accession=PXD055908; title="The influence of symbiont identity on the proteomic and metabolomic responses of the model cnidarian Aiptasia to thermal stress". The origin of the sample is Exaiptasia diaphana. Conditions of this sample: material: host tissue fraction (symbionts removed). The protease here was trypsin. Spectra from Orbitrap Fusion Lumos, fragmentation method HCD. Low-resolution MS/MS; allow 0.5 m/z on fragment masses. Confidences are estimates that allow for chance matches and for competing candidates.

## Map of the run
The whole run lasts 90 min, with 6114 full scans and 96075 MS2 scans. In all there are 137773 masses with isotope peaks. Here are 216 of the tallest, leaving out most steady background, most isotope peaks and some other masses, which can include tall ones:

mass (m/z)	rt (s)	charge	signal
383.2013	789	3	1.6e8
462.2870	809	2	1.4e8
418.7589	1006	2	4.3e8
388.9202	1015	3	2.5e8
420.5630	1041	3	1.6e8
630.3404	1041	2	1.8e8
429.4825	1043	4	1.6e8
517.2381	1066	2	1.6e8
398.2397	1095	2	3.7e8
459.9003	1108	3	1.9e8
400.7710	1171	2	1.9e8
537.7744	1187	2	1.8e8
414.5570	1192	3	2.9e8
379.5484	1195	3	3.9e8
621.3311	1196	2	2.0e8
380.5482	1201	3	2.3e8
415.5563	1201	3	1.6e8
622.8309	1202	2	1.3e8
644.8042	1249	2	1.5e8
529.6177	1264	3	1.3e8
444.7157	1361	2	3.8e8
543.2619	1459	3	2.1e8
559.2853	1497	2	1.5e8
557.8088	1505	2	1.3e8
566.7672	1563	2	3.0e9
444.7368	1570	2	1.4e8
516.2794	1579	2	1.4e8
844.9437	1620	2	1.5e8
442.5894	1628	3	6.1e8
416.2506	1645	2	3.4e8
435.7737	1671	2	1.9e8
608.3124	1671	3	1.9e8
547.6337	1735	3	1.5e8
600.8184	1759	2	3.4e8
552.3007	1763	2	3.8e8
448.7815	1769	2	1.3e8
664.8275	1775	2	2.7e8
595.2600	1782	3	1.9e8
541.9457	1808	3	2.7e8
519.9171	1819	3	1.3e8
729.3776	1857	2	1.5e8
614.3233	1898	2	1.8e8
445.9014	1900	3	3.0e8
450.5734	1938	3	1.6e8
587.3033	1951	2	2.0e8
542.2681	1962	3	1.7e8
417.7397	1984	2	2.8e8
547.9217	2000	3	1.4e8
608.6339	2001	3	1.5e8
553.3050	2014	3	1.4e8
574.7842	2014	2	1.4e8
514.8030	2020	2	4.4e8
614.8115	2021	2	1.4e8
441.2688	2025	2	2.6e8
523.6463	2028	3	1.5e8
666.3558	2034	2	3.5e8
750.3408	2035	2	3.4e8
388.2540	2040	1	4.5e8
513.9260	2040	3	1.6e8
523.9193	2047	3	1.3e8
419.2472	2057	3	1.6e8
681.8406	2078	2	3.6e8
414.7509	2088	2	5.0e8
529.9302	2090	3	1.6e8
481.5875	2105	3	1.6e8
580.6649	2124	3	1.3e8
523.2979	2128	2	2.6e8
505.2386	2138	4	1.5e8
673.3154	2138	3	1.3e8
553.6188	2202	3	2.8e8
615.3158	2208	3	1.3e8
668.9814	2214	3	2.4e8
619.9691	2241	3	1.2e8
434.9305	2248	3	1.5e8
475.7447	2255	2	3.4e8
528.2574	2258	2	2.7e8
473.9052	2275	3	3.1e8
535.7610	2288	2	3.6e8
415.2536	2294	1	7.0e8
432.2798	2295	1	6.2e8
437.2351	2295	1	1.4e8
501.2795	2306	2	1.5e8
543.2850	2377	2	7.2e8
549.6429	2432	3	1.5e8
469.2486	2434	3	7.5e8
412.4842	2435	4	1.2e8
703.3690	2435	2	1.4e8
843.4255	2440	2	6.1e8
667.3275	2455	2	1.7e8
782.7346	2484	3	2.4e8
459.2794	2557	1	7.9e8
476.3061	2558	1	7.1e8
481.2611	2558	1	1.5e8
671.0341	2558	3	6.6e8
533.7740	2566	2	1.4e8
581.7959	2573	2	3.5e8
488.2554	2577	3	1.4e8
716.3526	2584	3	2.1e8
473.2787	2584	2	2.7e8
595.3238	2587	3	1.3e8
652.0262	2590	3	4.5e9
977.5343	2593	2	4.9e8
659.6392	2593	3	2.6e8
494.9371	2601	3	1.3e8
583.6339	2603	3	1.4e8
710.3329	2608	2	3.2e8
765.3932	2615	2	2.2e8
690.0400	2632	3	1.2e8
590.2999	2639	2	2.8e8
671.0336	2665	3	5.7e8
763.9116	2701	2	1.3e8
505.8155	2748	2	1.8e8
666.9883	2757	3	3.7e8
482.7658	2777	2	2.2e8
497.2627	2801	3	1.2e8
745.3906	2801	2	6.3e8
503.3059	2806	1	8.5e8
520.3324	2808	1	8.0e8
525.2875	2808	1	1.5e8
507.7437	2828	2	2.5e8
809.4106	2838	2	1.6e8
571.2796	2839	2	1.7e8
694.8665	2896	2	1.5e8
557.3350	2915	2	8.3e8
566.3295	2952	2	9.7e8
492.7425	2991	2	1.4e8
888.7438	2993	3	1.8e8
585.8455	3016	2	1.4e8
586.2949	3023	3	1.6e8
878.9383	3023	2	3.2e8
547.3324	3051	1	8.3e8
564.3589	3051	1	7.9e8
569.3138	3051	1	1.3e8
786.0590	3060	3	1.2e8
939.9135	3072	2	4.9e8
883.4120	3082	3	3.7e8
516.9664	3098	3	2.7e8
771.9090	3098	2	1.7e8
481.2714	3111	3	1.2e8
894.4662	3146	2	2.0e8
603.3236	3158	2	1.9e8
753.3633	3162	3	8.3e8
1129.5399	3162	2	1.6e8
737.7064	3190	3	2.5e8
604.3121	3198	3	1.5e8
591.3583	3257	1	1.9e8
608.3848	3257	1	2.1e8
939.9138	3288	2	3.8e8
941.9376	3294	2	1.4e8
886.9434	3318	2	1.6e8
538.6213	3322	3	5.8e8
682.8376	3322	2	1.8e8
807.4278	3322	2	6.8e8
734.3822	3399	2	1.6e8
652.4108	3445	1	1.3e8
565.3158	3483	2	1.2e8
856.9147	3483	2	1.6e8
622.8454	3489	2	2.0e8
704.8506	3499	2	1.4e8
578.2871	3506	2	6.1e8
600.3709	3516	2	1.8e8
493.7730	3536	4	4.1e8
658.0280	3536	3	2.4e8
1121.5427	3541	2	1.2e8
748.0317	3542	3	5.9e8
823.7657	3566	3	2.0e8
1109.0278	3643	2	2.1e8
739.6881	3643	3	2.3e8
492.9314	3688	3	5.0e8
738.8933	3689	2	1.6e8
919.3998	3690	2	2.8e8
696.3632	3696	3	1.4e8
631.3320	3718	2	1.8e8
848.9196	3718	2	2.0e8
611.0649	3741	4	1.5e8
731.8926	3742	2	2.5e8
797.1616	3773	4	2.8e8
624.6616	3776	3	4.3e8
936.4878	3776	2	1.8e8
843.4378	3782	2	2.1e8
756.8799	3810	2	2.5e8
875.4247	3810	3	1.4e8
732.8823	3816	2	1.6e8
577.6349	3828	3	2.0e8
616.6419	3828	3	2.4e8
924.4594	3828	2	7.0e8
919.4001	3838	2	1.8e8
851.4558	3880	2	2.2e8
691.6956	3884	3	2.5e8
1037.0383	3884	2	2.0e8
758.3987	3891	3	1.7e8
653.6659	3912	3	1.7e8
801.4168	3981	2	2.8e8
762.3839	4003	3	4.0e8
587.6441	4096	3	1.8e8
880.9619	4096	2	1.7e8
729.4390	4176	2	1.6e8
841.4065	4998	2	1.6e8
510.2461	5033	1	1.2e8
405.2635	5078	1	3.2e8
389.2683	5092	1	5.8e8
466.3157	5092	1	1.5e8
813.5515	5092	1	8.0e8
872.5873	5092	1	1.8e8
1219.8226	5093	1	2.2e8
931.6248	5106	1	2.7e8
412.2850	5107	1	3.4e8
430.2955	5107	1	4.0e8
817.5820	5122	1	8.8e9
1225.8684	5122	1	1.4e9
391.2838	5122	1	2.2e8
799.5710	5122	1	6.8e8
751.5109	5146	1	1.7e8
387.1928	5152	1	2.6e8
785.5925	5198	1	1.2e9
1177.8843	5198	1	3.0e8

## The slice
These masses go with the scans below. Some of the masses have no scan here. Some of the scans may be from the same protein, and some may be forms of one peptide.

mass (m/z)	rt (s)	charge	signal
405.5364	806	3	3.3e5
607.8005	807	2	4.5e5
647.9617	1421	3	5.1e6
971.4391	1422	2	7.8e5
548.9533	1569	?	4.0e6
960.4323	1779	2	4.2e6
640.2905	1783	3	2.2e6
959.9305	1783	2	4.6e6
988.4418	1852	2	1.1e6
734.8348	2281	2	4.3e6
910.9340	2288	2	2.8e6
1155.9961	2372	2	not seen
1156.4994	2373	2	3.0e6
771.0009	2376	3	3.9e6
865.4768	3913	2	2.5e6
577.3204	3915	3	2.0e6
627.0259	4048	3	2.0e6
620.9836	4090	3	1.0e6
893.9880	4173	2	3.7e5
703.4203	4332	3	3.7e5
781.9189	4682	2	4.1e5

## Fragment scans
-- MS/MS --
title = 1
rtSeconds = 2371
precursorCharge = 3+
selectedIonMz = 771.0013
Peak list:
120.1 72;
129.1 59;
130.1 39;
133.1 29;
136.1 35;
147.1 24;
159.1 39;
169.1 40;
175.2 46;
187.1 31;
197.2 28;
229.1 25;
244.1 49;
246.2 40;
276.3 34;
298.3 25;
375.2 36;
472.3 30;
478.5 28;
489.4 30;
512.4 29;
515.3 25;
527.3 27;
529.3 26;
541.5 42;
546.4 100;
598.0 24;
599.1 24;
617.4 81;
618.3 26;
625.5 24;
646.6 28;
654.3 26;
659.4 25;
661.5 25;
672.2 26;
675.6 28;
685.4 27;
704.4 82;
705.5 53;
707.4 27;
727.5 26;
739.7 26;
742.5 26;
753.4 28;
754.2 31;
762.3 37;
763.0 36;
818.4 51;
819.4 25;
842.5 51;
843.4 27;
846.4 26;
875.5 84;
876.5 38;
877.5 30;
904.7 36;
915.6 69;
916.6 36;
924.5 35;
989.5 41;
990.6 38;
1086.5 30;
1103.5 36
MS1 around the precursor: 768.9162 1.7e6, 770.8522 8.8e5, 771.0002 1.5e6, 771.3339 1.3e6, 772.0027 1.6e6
Explained peaks:
- Imm-F, 120.1
- Imm-W, 159.1
- y1+, 175.2
- y2-NH3+, 229.1
- y2+, 246.2
- y3+ or b4+, 375.2
- y4+, 489.4
- b10++, 512.4
- b6-H2O+, 515.3
- y5-NH3+, 529.3
- y5+, 546.4
- y6+, 617.4
- y6+ isotope, 618.3
- b8-H2O+, 659.4
- y7+, 704.4
- y8+, 818.4
- y8+ isotope, 819.4
- y9+, 875.5
- y9+ isotope, 876.5
- y10+, 989.5
- y11-NH3+, 1086.5
- y11+, 1103.5
Best hit: IGFGTGGSWC[+57.0215]GQNNGNSAGNEAR (confidence 99%)

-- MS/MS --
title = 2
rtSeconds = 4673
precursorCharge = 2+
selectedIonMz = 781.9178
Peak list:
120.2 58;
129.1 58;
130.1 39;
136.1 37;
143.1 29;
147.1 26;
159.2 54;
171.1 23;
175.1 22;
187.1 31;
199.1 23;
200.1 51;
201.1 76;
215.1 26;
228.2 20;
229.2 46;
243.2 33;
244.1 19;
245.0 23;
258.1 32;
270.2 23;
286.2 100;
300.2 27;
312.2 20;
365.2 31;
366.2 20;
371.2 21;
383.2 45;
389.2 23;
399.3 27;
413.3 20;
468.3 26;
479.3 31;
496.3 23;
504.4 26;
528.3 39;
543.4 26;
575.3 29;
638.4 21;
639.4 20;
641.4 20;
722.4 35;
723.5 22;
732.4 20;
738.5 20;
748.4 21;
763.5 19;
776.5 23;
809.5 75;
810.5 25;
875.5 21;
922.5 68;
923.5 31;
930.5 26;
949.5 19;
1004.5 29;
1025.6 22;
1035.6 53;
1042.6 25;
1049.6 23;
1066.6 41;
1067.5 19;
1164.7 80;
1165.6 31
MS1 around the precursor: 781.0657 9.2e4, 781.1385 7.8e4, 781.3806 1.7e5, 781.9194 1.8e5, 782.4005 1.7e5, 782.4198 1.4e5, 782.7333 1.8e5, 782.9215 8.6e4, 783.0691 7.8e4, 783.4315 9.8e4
Explained peaks:
- Imm-F, 120.2
- y1-H2O+, 129.1
- y1+, 147.1
- a2+, 201.1
- b2+, 229.2
- a3+, 258.1
- b3+, 286.2
- a4+ or y3-H2O+, 371.2
- y3+, 389.2
- b4+, 399.3
- y4+, 504.4
- b5+, 528.3
- y5+, 575.3
- b6+, 641.4
- y6+, 722.4
- y7+, 809.5
- y7+ isotope, 810.5
- y8+, 922.5
- y8+ isotope, 923.5
- y9+, 1035.6
- y10+, 1164.7
- y10+ isotope, 1165.6
Best hit: DLGIEIISFADIEK (confidence 99%)

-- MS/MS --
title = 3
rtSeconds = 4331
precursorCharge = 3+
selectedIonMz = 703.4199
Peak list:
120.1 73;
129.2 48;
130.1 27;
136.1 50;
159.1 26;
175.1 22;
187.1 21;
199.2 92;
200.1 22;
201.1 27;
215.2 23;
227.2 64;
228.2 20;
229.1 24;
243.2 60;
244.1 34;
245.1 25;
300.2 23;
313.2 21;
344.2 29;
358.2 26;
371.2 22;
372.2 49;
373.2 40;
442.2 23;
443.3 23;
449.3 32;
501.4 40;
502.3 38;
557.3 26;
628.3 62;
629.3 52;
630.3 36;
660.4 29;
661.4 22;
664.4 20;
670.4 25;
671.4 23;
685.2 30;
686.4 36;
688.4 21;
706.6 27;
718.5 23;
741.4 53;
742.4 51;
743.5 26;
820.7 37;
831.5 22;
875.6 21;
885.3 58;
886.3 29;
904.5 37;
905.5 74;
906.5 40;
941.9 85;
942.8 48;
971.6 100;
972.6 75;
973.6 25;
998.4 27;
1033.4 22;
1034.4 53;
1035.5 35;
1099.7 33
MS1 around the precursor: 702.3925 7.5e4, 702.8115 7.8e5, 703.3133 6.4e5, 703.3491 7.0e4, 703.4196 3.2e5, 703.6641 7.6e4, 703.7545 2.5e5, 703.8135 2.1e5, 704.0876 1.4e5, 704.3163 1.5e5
Explained peaks:
- Imm-F, 120.1
- y1+, 175.1
- a2+, 199.2
- b2+, 227.2
- y3+, 371.2
- y4+, 442.2
- y17+++, 628.3
- y6+, 660.4
- y13++, 706.6
- y15++, 820.7
- y16++, 885.3
- y17++, 941.9
- y9+, 971.6
- y9+ isotope, 972.6
- y18++, 998.4
- y10+, 1099.7
Best hit: LLLEDIQALKPTIFAAVPR (confidence 99%)

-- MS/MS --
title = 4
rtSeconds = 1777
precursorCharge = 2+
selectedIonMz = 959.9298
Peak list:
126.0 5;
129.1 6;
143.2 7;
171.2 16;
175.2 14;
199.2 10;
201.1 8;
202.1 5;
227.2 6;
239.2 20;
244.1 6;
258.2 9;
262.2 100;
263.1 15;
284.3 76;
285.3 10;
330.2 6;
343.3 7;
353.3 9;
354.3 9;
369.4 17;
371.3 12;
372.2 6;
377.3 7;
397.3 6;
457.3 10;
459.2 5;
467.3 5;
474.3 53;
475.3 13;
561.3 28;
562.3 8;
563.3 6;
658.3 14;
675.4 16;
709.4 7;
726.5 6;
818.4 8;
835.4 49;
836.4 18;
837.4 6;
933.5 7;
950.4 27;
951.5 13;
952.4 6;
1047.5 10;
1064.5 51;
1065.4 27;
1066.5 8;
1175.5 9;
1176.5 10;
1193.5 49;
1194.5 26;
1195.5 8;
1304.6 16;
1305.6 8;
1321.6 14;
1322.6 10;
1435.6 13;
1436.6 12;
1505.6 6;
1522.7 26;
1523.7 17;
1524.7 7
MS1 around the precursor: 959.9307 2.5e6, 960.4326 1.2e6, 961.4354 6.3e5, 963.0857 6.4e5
Explained peaks:
- a2+, 143.2
- b2+, 171.2
- y1+, 175.2
- y2-H2O+, 244.1
- y2+, 262.2
- b3+, 284.3
- a4+, 369.4
- y3+, 377.3
- b4+, 397.3
- y4-NH3+, 457.3
- y4+, 474.3
- y4+ isotope, 475.3
- y5+, 561.3
- y5+ isotope, 562.3
- y6-NH3+, 658.3
- y6+, 675.4
- b7-NH3+, 709.4
- b7+, 726.5
- y7+, 835.4
- y7+ isotope, 836.4
- y8-NH3+, 933.5
- y8+, 950.4
- y8+ isotope, 951.5
- y9-NH3+, 1047.5
- y9+, 1064.5
- y9+ isotope, 1065.4
- y10-H2O+, 1175.5
- y10-NH3+, 1176.5
- y10+, 1193.5
- y10+ isotope, 1194.5
- y11-NH3+, 1304.6
- y11-NH3+ isotope, 1305.6
- y11+, 1321.6
- y11+ isotope, 1322.6
- y12+, 1435.6
- y12+ isotope, 1436.6
- y13-NH3+, 1505.6
- y13+, 1522.7
- y13+ isotope, 1523.7
Best hit: IGIISNQENDC[+57.0215]NSPDSR (confidence 99%)

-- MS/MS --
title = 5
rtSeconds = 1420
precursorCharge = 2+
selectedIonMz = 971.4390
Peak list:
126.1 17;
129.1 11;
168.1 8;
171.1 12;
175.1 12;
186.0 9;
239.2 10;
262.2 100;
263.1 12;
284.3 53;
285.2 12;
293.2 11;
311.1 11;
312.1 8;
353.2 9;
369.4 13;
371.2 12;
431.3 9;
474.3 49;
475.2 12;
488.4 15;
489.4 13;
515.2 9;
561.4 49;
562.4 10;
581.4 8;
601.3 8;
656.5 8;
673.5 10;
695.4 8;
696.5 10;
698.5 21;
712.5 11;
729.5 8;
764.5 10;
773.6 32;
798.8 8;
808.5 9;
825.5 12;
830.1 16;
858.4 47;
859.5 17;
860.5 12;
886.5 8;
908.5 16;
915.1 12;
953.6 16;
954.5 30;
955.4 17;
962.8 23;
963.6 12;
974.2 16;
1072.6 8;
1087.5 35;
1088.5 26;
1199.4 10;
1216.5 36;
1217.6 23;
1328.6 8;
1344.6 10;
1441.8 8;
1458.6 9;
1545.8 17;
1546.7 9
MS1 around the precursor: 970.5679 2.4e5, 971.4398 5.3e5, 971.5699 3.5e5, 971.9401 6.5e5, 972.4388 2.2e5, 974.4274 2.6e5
Explained peaks:
- b2+, 171.1
- y1+, 175.1
- y2+, 262.2
- b3+, 284.3
- a4+, 369.4
- y4+, 474.3
- y4+ isotope, 475.2
- y5+, 561.4
- y5+ isotope, 562.4
- b6-NH3+, 581.4
- y6+, 698.5
- y13-H2O++, 764.5
- y13++, 773.6
- y14++, 830.1
- y7+, 858.4
- y7+ isotope, 859.5
- y15++, 886.5
- y16++, 915.1
- precursor-H2O++, 962.8
- y9+, 1087.5
- y9+ isotope, 1088.5
- y10+, 1216.5
- y10+ isotope, 1217.6
- y11+, 1344.6
- y12+, 1458.6
- y13+, 1545.8
- y13+ isotope, 1546.7
Best hit: IGIISNQENDC[+57.0215]HSPDSR (confidence 99%)

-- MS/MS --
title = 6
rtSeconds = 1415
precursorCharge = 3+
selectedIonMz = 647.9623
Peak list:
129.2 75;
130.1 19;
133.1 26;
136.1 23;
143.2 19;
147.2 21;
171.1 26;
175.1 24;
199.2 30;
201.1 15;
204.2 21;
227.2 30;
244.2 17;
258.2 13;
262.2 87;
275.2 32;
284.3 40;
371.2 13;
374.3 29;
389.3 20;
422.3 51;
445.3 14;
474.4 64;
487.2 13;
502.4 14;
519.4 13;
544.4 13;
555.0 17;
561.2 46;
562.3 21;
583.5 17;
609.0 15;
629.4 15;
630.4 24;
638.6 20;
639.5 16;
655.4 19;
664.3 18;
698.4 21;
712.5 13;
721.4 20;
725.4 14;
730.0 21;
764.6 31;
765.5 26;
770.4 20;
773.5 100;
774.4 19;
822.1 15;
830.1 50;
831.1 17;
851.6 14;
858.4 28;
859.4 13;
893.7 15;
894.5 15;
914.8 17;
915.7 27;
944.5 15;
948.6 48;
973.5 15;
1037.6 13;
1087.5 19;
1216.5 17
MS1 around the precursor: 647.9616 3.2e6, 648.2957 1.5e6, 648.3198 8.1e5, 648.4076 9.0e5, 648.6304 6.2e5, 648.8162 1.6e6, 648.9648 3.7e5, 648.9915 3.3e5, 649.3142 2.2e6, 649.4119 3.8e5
Same neutral mass as scan 5, in a different charge state and at about the same time. The peaks in common include that scan's y4+, y5+, y6+, y7+, y9+, y10+, y13++ and y14++.
Explained peaks:
- a2+, 143.2
- b2+, 171.1
- y1+, 175.1
- b4++, 199.2
- y2-H2O+, 244.2
- y2+, 262.2
- b3+, 284.3
- y4+, 474.4
- y8++ or y12+++, 487.2
- y9++ or y5-NH3+, 544.4
- y5+, 561.2
- y5+ isotope, 562.3
- y10++, 609.0
- y6+, 698.4
- y12++, 730.0
- y13++, 773.5
- y14++, 830.1
- y7+, 858.4
- y7+ isotope, 859.4
- y8+, 973.5
- y9+, 1087.5
- y10+, 1216.5
Best hit: IGIISNQENDC[+57.0215]HSPDSR (confidence 99%)

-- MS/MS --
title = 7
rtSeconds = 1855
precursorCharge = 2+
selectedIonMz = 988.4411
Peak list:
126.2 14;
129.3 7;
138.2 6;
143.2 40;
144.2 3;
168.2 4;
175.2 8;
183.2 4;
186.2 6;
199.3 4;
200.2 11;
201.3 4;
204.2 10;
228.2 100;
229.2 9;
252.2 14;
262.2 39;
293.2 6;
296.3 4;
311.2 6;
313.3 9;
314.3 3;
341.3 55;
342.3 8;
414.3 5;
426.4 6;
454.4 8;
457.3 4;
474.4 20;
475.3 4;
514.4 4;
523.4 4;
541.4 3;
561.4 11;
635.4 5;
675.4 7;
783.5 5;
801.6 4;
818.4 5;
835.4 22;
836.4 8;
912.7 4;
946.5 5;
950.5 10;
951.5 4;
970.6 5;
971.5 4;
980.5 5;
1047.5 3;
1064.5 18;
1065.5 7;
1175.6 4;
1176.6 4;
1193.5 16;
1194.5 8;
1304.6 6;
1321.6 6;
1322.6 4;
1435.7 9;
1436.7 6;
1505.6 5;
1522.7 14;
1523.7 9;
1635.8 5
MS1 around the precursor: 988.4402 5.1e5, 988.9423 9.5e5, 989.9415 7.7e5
Compared with scan 4, the neutral mass is about 57.02 Da heavier. Recurring here: scan 4's y6+, y7+, y8+, y9+, y10+, y11+, y12+ and y13+. Shifted by that mass: scan 4's b2+ to 228.2, b3+ to 341.3, b4+ to 454.4, b7+ to 783.5.
Explained peaks:
- a1+, 143.2
- y1+, 175.2
- a2+, 200.2
- b2+, 228.2
- y2+, 262.2
- a3+, 313.3
- b3+, 341.3
- a4+, 426.4
- b4+, 454.4
- y4-NH3+, 457.3
- y4+, 474.4
- y4+ isotope, 475.3
- b5-H2O+, 523.4
- b5+, 541.4
- y5+, 561.4
- y6+, 675.4
- b7+, 783.5
- y7+, 835.4
- y7+ isotope, 836.4
- b8+, 912.7
- y8+, 950.5
- y8+ isotope, 951.5
- y9-NH3+, 1047.5
- y9+, 1064.5
- y9+ isotope, 1065.5
- y10-H2O+, 1175.6
- y10-NH3+, 1176.6
- y10+, 1193.5
- y10+ isotope, 1194.5
- y11-NH3+, 1304.6
- y11+, 1321.6
- y11+ isotope, 1322.6
- y12+, 1435.7
- y12+ isotope, 1436.7
- y13-NH3+, 1505.6
- y13+, 1522.7
- y13+ isotope, 1523.7
- y14+, 1635.8
Best hit: [+57.0215]-IGIISNQENDC[+57.0215]NSPDSR (confidence 70%)

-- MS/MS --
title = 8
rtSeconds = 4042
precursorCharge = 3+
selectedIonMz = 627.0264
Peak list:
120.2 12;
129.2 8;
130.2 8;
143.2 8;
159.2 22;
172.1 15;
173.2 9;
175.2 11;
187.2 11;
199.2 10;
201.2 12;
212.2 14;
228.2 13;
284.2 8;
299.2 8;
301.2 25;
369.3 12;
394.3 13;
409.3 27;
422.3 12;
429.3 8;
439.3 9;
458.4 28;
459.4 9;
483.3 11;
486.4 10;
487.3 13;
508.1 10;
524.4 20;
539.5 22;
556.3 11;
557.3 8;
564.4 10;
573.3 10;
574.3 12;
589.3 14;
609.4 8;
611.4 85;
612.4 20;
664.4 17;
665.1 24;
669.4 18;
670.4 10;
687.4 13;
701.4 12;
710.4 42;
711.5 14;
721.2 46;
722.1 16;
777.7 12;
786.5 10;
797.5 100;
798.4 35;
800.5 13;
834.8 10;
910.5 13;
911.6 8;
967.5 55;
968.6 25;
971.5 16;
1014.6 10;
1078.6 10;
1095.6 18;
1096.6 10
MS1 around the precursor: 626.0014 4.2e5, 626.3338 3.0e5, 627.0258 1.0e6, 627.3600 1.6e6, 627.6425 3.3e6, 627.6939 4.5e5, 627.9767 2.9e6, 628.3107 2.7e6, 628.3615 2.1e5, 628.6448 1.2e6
Explained peaks:
- y1+, 175.2
- b3+, 212.2
- b5-NH3+, 422.3
- b5+, 439.3
- y4+, 458.4
- y4+ isotope, 459.4
- y9++, 508.1
- y10++, 564.4
- y5+, 573.3
- a7+, 611.4
- y12++, 664.4
- y6+, 701.4
- y13++, 721.2
- y14++, 777.7
- y7+, 800.5
- y15++, 834.8
- y9+, 1014.6
Best hit: GGPNIISLLDVVKDPVSR (confidence 99%)

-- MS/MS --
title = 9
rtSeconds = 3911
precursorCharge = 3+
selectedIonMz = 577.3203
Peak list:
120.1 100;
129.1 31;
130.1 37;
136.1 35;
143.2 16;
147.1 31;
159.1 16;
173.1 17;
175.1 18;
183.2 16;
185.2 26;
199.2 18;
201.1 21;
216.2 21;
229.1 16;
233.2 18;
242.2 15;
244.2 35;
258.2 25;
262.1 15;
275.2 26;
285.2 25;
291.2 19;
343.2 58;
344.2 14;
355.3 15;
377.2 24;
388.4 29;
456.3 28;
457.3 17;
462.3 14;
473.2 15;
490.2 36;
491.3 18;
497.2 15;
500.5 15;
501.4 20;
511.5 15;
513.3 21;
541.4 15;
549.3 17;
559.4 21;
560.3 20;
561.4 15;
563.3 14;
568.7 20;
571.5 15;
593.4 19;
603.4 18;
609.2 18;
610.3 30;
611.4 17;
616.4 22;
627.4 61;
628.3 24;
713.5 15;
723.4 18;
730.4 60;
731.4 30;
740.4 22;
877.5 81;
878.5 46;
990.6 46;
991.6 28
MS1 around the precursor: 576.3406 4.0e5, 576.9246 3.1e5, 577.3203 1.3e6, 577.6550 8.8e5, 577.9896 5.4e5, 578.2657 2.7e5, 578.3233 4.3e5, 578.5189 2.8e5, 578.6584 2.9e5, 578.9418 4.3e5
Explained peaks:
- Imm-F, 120.1
- y1-H2O+, 129.1
- y1-NH3+, 130.1
- y1+, 147.1
- a2+, 216.2
- b2+, 244.2
- y2-NH3+, 258.2
- y2+, 275.2
- b3+, 343.2
- y3+, 388.4
- b4+, 456.3
- y4+, 501.4
- precursor-H2O+++, 571.5
- b6-NH3+, 610.3
- y5+, 616.4
- b6+, 627.4
- b6+ isotope, 628.3
- y6+, 730.4
- y6+ isotope, 731.4
- b7+, 740.4
- y7+, 877.5
- y7+ isotope, 878.5
- y8+, 990.6
- y8+ isotope, 991.6
Best hit: NEVINGIIFNDIIQK (confidence 99%)

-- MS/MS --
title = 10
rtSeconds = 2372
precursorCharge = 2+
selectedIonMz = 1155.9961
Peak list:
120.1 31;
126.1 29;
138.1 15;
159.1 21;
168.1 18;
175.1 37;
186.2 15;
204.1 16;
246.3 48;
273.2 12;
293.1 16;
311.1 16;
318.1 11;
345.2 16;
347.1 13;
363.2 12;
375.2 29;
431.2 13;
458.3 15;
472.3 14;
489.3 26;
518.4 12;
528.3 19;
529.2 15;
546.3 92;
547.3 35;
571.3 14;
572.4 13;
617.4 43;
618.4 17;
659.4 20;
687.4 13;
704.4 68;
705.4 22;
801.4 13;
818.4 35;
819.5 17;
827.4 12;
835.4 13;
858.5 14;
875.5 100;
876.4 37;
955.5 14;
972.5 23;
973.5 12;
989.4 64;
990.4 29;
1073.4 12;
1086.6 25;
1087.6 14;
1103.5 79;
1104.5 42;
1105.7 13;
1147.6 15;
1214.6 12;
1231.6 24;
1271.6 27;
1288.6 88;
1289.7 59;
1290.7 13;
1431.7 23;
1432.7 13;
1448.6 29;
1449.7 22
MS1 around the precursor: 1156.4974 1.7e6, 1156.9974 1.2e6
Same neutral mass as scan 1, in a different charge state and at about the same time. Recurring here: scan 1's y4+, y5+, y6+, y7+, y8+, y9+, y10+ and y11+.
Explained peaks:
- Imm-F, 120.1
- Imm-W, 159.1
- y1+, 175.1
- y2+, 246.3
- b3+, 318.1
- a4+, 347.1
- y3+ or b4+, 375.2
- b5-H2O+, 458.3
- y4-NH3+, 472.3
- y4+, 489.3
- y5-H2O+, 528.3
- y5+, 546.3
- y5+ isotope, 547.3
- y6+, 617.4
- y6+ isotope, 618.4
- b8-H2O+, 659.4
- y7-NH3+, 687.4
- y7+, 704.4
- y7+ isotope, 705.4
- y8-NH3+, 801.4
- y8+, 818.4
- y8+ isotope, 819.5
- a9+, 835.4
- y9-NH3+, 858.5
- y9+, 875.5
- y9+ isotope, 876.4
- y10-NH3+, 972.5
- y10-NH3+ isotope, 973.5
- y10+, 989.4
- y10+ isotope, 990.4
- y11+, 1103.5
- y11+ isotope, 1104.5
- y12+, 1231.6
- y13+, 1288.6
- y13+ isotope, 1289.7
- y14+, 1448.6
- y14+ isotope, 1449.7
Best hit: IGFGTGGSWC[+57.0215]GQNNGNSAGNEAR (confidence 99%)

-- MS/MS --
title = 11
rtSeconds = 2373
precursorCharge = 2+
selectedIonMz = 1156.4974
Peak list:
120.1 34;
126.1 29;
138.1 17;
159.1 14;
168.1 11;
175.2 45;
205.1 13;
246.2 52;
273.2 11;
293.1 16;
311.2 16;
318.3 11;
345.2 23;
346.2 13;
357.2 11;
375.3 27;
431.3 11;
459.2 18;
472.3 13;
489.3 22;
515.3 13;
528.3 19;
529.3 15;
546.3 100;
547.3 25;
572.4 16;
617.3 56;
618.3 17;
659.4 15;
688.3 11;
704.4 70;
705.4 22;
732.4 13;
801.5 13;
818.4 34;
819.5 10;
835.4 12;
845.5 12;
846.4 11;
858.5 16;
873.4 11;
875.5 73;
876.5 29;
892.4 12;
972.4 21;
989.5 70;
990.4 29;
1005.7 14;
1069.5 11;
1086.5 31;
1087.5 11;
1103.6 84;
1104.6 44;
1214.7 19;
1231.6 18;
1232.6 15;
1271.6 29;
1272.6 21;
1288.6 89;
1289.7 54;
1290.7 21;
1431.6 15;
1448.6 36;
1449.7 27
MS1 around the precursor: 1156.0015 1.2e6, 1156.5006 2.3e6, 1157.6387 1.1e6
Explained peaks:
- Imm-F, 120.1
- Imm-W, 159.1
- y1+, 175.2
- y2+, 246.2
- b3+, 318.3
- b4-H2O+ or y3-H2O+, 357.2
- y3+ or b4+, 375.3
- y4-NH3+, 472.3
- y4+, 489.3
- b6-H2O+, 515.3
- y5-H2O+, 528.3
- y5+, 546.3
- y5+ isotope, 547.3
- b7-H2O+, 572.4
- y6+, 617.3
- y6+ isotope, 618.3
- b8-H2O+, 659.4
- y7+, 704.4
- y7+ isotope, 705.4
- y8+, 818.4
- y8+ isotope, 819.5
- a9+, 835.4
- b9-H2O+, 845.5
- y9-NH3+, 858.5
- y9+, 875.5
- y9+ isotope, 876.5
- y10-NH3+, 972.4
- y10+, 989.5
- y10+ isotope, 990.4
- y11-NH3+, 1086.5
- y11-NH3+ isotope, 1087.5
- y11+, 1103.6
- y11+ isotope, 1104.6
- y12+, 1231.6
- y12+ isotope, 1232.6
- y13-NH3+, 1271.6
- y13-NH3+ isotope, 1272.6
- y13+, 1288.6
- y13+ isotope, 1289.7
- y14-NH3+, 1431.6
- y14+, 1448.6
- y14+ isotope, 1449.7
Best hit: IGFGTGGSWC[+57.0215]GQNNGNSAGNEAR selected as M+1 (confidence 98%)

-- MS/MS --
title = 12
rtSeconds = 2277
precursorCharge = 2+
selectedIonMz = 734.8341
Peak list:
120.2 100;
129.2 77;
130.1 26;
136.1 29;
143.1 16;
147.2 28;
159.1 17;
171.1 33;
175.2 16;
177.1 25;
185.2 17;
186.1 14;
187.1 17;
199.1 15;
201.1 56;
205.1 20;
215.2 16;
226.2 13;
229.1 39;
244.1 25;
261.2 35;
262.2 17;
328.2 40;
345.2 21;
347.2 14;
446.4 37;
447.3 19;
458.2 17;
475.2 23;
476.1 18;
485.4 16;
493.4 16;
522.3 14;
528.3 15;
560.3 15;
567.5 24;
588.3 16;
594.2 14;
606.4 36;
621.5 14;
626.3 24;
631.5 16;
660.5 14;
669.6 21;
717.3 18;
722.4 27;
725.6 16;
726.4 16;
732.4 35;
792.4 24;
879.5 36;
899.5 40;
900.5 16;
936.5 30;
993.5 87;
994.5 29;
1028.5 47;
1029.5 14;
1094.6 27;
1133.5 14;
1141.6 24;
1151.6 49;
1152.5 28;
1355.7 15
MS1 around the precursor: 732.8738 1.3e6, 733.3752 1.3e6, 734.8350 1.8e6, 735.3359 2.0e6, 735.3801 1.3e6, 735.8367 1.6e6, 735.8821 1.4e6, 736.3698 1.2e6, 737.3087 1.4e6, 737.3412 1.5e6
Explained peaks:
- Imm-F, 120.2
- y1-H2O+, 129.2
- a2+, 143.1
- y1+, 147.2
- Imm-W, 159.1
- b2+, 171.1
- y2-NH3+, 244.1
- y2+, 261.2
- y4+, 446.4
- y5-H2O+, 588.3
- y5+, 606.4
- y6+, 792.4
- y7+, 879.5
- y8+, 936.5
- y9+, 993.5
- y9+ isotope, 994.5
- y10+, 1094.6
- y11-H2O+, 1133.5
- y11+, 1151.6
- y11+ isotope, 1152.5
- y13+, 1355.7
Best hit: IGFGTGGSWC[+57.0215]GQNK (confidence 99%)

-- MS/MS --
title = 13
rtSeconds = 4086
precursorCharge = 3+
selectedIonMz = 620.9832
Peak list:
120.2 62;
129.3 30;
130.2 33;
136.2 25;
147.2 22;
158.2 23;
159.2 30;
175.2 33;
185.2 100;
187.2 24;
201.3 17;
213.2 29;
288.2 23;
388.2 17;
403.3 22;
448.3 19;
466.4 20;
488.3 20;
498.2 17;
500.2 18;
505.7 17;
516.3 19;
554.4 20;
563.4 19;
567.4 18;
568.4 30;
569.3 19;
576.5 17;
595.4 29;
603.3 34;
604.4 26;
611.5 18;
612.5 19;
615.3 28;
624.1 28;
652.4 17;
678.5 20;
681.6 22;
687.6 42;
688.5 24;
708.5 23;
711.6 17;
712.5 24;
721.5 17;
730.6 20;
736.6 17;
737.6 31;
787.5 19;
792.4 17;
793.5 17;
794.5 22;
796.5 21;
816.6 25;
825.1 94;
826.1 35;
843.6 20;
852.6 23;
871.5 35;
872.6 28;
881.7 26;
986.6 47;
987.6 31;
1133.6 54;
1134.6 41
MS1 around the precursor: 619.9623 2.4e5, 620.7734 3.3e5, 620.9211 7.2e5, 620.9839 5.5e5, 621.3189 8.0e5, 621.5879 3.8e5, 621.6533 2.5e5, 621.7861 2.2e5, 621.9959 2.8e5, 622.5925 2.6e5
Explained peaks:
- Imm-F, 120.2
- Imm-Y, 136.2
- y1-NH3+, 158.2
- y1+, 175.2
- a2+, 185.2
- b2+, 213.2
- y3-H2O+, 448.3
- y3+, 466.4
- b5+, 500.2
- y8++, 567.4
- b10-H2O++, 568.4
- y4+, 595.4
- b6+, 615.3
- y9++, 624.1
- y10++, 681.6
- y5+, 708.5
- y12++, 796.5
- y13++, 825.1
- y6+, 871.5
- y14++, 881.7
- y7+, 986.6
- y7+ isotope, 987.6
- y8+, 1133.6
- y8+ isotope, 1134.6
Best hit: VLGTEDLFDYIEKYR (confidence 99%)

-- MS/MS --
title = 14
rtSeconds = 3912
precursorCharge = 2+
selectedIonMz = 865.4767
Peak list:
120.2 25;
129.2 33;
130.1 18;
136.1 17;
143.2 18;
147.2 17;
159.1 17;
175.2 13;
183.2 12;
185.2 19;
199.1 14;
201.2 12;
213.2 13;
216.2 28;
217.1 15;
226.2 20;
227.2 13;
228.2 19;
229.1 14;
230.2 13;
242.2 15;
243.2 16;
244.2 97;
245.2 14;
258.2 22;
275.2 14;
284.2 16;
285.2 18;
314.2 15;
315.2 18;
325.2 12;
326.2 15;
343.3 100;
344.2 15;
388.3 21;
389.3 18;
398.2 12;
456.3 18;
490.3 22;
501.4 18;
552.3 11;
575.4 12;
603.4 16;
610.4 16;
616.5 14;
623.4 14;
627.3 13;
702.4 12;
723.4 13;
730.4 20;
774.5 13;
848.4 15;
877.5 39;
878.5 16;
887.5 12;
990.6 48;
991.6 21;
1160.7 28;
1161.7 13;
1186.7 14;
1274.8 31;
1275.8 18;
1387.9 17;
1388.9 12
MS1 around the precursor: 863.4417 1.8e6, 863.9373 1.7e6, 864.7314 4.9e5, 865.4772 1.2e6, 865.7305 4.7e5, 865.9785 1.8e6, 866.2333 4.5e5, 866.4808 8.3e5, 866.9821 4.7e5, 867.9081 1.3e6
Same neutral mass as scan 9, in a different charge state and at about the same time. Shared peaks include that scan's y1+, y2+, y3+, y4+, y5+, y6+, y7+ and y8+.
Explained peaks:
- Imm-F, 120.2
- y1-H2O+, 129.2
- y1+, 147.2
- a2+, 216.2
- b2-H2O+, 226.2
- b2+, 244.2
- y2-NH3+, 258.2
- y2+, 275.2
- a3+, 315.2
- b3-H2O+, 325.2
- b3-NH3+, 326.2
- b3+, 343.3
- y3+, 388.3
- b4+, 456.3
- y4+, 501.4
- b5-H2O+, 552.3
- b6-NH3+, 610.4
- y5+, 616.5
- b6+, 627.3
- b7-NH3+, 723.4
- y6+, 730.4
- y7+, 877.5
- y7+ isotope, 878.5
- y8+, 990.6
- y8+ isotope, 991.6
- y10+, 1160.7
- y10+ isotope, 1161.7
- y11+, 1274.8
- y11+ isotope, 1275.8
- y12+, 1387.9
- y12+ isotope, 1388.9
Best hit: NEVINGIIFNDIIQK (confidence 99%)

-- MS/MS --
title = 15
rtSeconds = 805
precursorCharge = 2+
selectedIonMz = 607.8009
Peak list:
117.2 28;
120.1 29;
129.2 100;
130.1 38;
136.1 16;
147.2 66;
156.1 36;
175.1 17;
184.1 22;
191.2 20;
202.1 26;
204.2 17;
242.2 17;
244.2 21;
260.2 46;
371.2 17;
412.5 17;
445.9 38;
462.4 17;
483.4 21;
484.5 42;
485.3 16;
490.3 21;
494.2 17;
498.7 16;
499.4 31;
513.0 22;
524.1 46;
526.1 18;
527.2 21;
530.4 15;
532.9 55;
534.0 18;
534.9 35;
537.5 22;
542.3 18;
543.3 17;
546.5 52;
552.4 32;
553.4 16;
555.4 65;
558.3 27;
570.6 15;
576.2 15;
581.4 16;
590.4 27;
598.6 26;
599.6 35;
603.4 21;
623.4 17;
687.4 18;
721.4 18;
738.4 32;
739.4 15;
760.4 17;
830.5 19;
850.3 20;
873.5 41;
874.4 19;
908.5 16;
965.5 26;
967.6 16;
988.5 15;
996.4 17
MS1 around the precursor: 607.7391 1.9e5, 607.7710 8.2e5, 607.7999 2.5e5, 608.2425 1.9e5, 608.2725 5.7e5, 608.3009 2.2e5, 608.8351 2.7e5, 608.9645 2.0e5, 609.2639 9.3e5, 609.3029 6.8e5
Explained peaks:
- y1-H2O+, 129.2
- y1+, 147.2
- y9++, 484.5
- y5+, 490.3
- b4+, 499.4
- b10++, 534.9
- precursor-NH3++, 599.6
- y6+, 603.4
- y8+, 830.5
- b8-NH3+, 850.3
- y9+, 967.6
Best hit: SC[+57.0215]HNILAANSK (confidence 99%)

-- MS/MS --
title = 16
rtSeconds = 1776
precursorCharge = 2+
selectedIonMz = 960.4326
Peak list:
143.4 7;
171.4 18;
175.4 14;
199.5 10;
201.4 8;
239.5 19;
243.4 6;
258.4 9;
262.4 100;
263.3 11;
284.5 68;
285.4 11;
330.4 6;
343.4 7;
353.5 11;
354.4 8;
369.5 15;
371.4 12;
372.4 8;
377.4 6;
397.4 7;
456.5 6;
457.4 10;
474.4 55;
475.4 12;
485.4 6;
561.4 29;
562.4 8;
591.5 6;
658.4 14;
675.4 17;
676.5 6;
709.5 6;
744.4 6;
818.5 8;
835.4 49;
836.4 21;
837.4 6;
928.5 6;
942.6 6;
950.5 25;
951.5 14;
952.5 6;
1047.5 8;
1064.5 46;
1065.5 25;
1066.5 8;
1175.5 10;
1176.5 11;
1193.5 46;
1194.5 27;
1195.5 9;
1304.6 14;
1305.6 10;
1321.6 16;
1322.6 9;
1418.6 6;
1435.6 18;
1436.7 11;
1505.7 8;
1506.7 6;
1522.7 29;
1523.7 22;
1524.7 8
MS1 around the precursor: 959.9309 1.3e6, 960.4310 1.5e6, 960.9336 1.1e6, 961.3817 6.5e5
Explained peaks:
- b2+, 171.4
- y1+, 175.4
- y2+, 262.4
- b3+, 284.5
- a4+, 369.5
- y3+, 377.4
- b4+, 397.4
- a5+, 456.5
- y4-NH3+, 457.4
- y4+, 474.4
- y4+ isotope, 475.4
- y5+, 561.4
- y5+ isotope, 562.4
- y6-NH3+, 658.4
- y6+, 675.4
- y6+ isotope, 676.5
- b7-NH3+, 709.5
- y7-NH3+ or y14++, 818.5
- y7+, 835.4
- y7+ isotope, 836.4
- y8+, 950.5
- y8+ isotope, 951.5
- y9-NH3+, 1047.5
- y9+, 1064.5
- y9+ isotope, 1065.5
- y10-H2O+, 1175.5
- y10-NH3+, 1176.5
- y10+, 1193.5
- y10+ isotope, 1194.5
- y11-NH3+, 1304.6
- y11-NH3+ isotope, 1305.6
- y11+, 1321.6
- y11+ isotope, 1322.6
- y12-NH3+, 1418.6
- y12+, 1435.6
- y12+ isotope, 1436.7
- y13-NH3+, 1505.7
- y13-NH3+ isotope, 1506.7
- y13+, 1522.7
- y13+ isotope, 1523.7
Best hit: IGIISNQENDC[+57.0215]NSPDSR selected as M+1 (confidence 99%)

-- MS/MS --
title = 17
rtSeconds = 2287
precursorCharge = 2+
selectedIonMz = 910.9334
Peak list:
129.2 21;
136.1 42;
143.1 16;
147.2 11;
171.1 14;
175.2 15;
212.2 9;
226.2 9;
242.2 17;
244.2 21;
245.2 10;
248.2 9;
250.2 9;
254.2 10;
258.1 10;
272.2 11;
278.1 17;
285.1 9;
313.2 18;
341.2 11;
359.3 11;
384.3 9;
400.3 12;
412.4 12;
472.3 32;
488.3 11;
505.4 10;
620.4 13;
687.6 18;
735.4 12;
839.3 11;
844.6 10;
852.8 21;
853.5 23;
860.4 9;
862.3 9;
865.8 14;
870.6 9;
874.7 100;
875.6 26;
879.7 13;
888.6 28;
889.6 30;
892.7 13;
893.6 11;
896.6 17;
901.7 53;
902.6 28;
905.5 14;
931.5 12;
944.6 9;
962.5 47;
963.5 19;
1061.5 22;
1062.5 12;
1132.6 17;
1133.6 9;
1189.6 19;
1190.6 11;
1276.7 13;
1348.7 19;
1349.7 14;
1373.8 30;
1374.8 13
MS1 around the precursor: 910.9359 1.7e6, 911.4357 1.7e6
Explained peaks:
- y1-H2O+, 129.2
- Imm-Y, 136.1
- y1+, 147.2
- b2+, 171.1
- y2+, 248.2
- y3-H2O+, 359.3
- y4-NH3+, 488.3
- y4+, 505.4
- y5+, 620.4
- y14++, 687.6
- y6+, 735.4
- precursor-H2O++, 901.7
- y8+, 905.5
- y9+, 962.5
- y9+ isotope, 963.5
- y10+, 1061.5
- y10+ isotope, 1062.5
- y11+, 1132.6
- y11+ isotope, 1133.6
- y12+, 1189.6
- y12+ isotope, 1190.6
- y13+, 1276.7
- y14+, 1373.8
- y14+ isotope, 1374.8
Best hit: AVYNPSGAVGGLDDQETK (confidence 99%)

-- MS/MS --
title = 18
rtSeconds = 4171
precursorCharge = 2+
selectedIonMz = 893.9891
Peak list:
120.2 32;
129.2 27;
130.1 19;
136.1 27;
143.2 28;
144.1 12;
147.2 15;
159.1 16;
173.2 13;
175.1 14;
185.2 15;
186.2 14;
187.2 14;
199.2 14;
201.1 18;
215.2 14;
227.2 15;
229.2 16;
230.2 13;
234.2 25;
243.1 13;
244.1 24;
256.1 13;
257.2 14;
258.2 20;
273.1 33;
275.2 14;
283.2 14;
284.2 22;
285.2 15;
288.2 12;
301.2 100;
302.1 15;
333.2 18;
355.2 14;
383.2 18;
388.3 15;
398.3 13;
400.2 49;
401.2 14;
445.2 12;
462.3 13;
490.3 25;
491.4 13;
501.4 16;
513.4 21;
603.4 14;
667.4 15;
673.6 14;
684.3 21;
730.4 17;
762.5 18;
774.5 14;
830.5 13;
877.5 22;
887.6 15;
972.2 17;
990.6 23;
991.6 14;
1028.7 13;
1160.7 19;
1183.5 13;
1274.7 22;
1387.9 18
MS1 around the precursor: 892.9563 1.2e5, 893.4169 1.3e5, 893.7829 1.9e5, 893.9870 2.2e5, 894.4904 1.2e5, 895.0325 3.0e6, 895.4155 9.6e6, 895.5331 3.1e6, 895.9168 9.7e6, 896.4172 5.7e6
Relative to scan 9, the neutral mass is about 57.02 Da heavier. Recurring here: scan 9's y1+, y2+, y3+, y4+, y6+, y7+ and y8+. Moved by the same mass: that scan's b2+ to 301.2, b3+ to 400.2, b4+ to 513.4, b6+ to 684.3.
Explained peaks:
- Imm-F, 120.2
- y1-H2O+, 129.2
- y1+, 147.2
- y2-H2O+, 257.2
- y2-NH3+, 258.2
- a2+, 273.1
- y2+, 275.2
- b2-NH3+, 284.2
- b2+, 301.2
- b3-NH3+, 383.2
- y3+, 388.3
- b3+, 400.2
- b3+ isotope, 401.2
- y4+, 501.4
- b4+, 513.4
- b6-NH3+, 667.4
- b6+, 684.3
- y6+, 730.4
- y7+, 877.5
- y8+, 990.6
- y8+ isotope, 991.6
- y10+, 1160.7
- y11+, 1274.7
- y12+, 1387.9
Best hit: [+57.0215]-NEVINGIIFNDIIQK (confidence 65%); NE[+57.0215]VINGIIFNDIIQK (confidence 5%)
These differ only in where the modification sits.

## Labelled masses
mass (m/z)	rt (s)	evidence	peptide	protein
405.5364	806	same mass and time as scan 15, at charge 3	SC[+57.0215]HNILAANSK	Fibrinogen C-terminal domain-containing protein (A0A913XS20)
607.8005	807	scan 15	SC[+57.0215]HNILAANSK	Fibrinogen C-terminal domain-containing protein (A0A913XS20)
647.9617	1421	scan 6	IGIISNQENDC[+57.0215]HSPDSR	Fibrinogen C-terminal domain-containing protein (A0A913XS20)
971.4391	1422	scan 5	IGIISNQENDC[+57.0215]HSPDSR	Fibrinogen C-terminal domain-containing protein (A0A913XS20)
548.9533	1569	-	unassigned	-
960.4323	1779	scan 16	IGIISNQENDC[+57.0215]NSPDSR selected as M+1	Fibrinogen C-terminal domain-containing protein (A0A913XS20)
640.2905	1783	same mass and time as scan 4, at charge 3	IGIISNQENDC[+57.0215]NSPDSR	Fibrinogen C-terminal domain-containing protein (A0A913XS20)
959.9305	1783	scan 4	IGIISNQENDC[+57.0215]NSPDSR	Fibrinogen C-terminal domain-containing protein (A0A913XS20)
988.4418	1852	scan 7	[+57.0215]-IGIISNQENDC[+57.0215]NSPDSR (uncertain)	Fibrinogen C-terminal domain-containing protein (A0A913XS20), if the peptide is right
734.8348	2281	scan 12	IGFGTGGSWC[+57.0215]GQNK	Fibrinogen C-terminal domain-containing protein (A0A913XS20)
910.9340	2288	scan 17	AVYNPSGAVGGLDDQETK	Fibrinogen C-terminal domain-containing protein (A0A913XS20)
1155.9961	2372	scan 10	IGFGTGGSWC[+57.0215]GQNNGNSAGNEAR	Fibrinogen C-terminal domain-containing protein (A0A913XS20)
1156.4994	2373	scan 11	IGFGTGGSWC[+57.0215]GQNNGNSAGNEAR selected as M+1	Fibrinogen C-terminal domain-containing protein (A0A913XS20)
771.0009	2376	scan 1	IGFGTGGSWC[+57.0215]GQNNGNSAGNEAR	Fibrinogen C-terminal domain-containing protein (A0A913XS20)
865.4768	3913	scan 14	NEVINGIIFNDIIQK	Long-chain-fatty-acid--CoA ligase (A0A913XAR1)
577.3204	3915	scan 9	NEVINGIIFNDIIQK	Long-chain-fatty-acid--CoA ligase (A0A913XAR1)
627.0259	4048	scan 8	GGPNIISLLDVVKDPVSR	non-specific serine/threonine protein kinase (A0A913Y6L5)
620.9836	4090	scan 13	VLGTEDLFDYIEKYR	non-specific serine/threonine protein kinase (A0A913Y6L5)
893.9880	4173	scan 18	[+57.0215]-NEVINGIIFNDIIQK (uncertain)	Long-chain-fatty-acid--CoA ligase (A0A913XAR1), if the peptide is right
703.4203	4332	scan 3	LLLEDIQALKPTIFAAVPR	Long-chain-fatty-acid--CoA ligase (A0A913XAR1)
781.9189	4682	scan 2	DLGIEIISFADIEK	Long-chain-fatty-acid--CoA ligase (A0A913XAR1)

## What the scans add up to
- Scans 1, 4, 5, 6, 10, 11, 12, 15, 16 and 17: 6 peptides of Fibrinogen C-terminal domain-containing protein (A0A913XS20). These scans cover residues 88-98, 252-282, 391-408 and 492-531 of its 550 residues. Scan 7 may belong here too.
- Scans 2, 3, 9 and 14: 3 peptides of Long-chain-fatty-acid--CoA ligase (A0A913XAR1). These scans cover residues 189-202, 300-318 and 579-593 of its 676 residues. Scan 18 may belong here too.
- Scans 8 and 13: 2 peptides of non-specific serine/threonine protein kinase (A0A913Y6L5). These scans cover residues 88-105 and 246-260 of its 371 residues.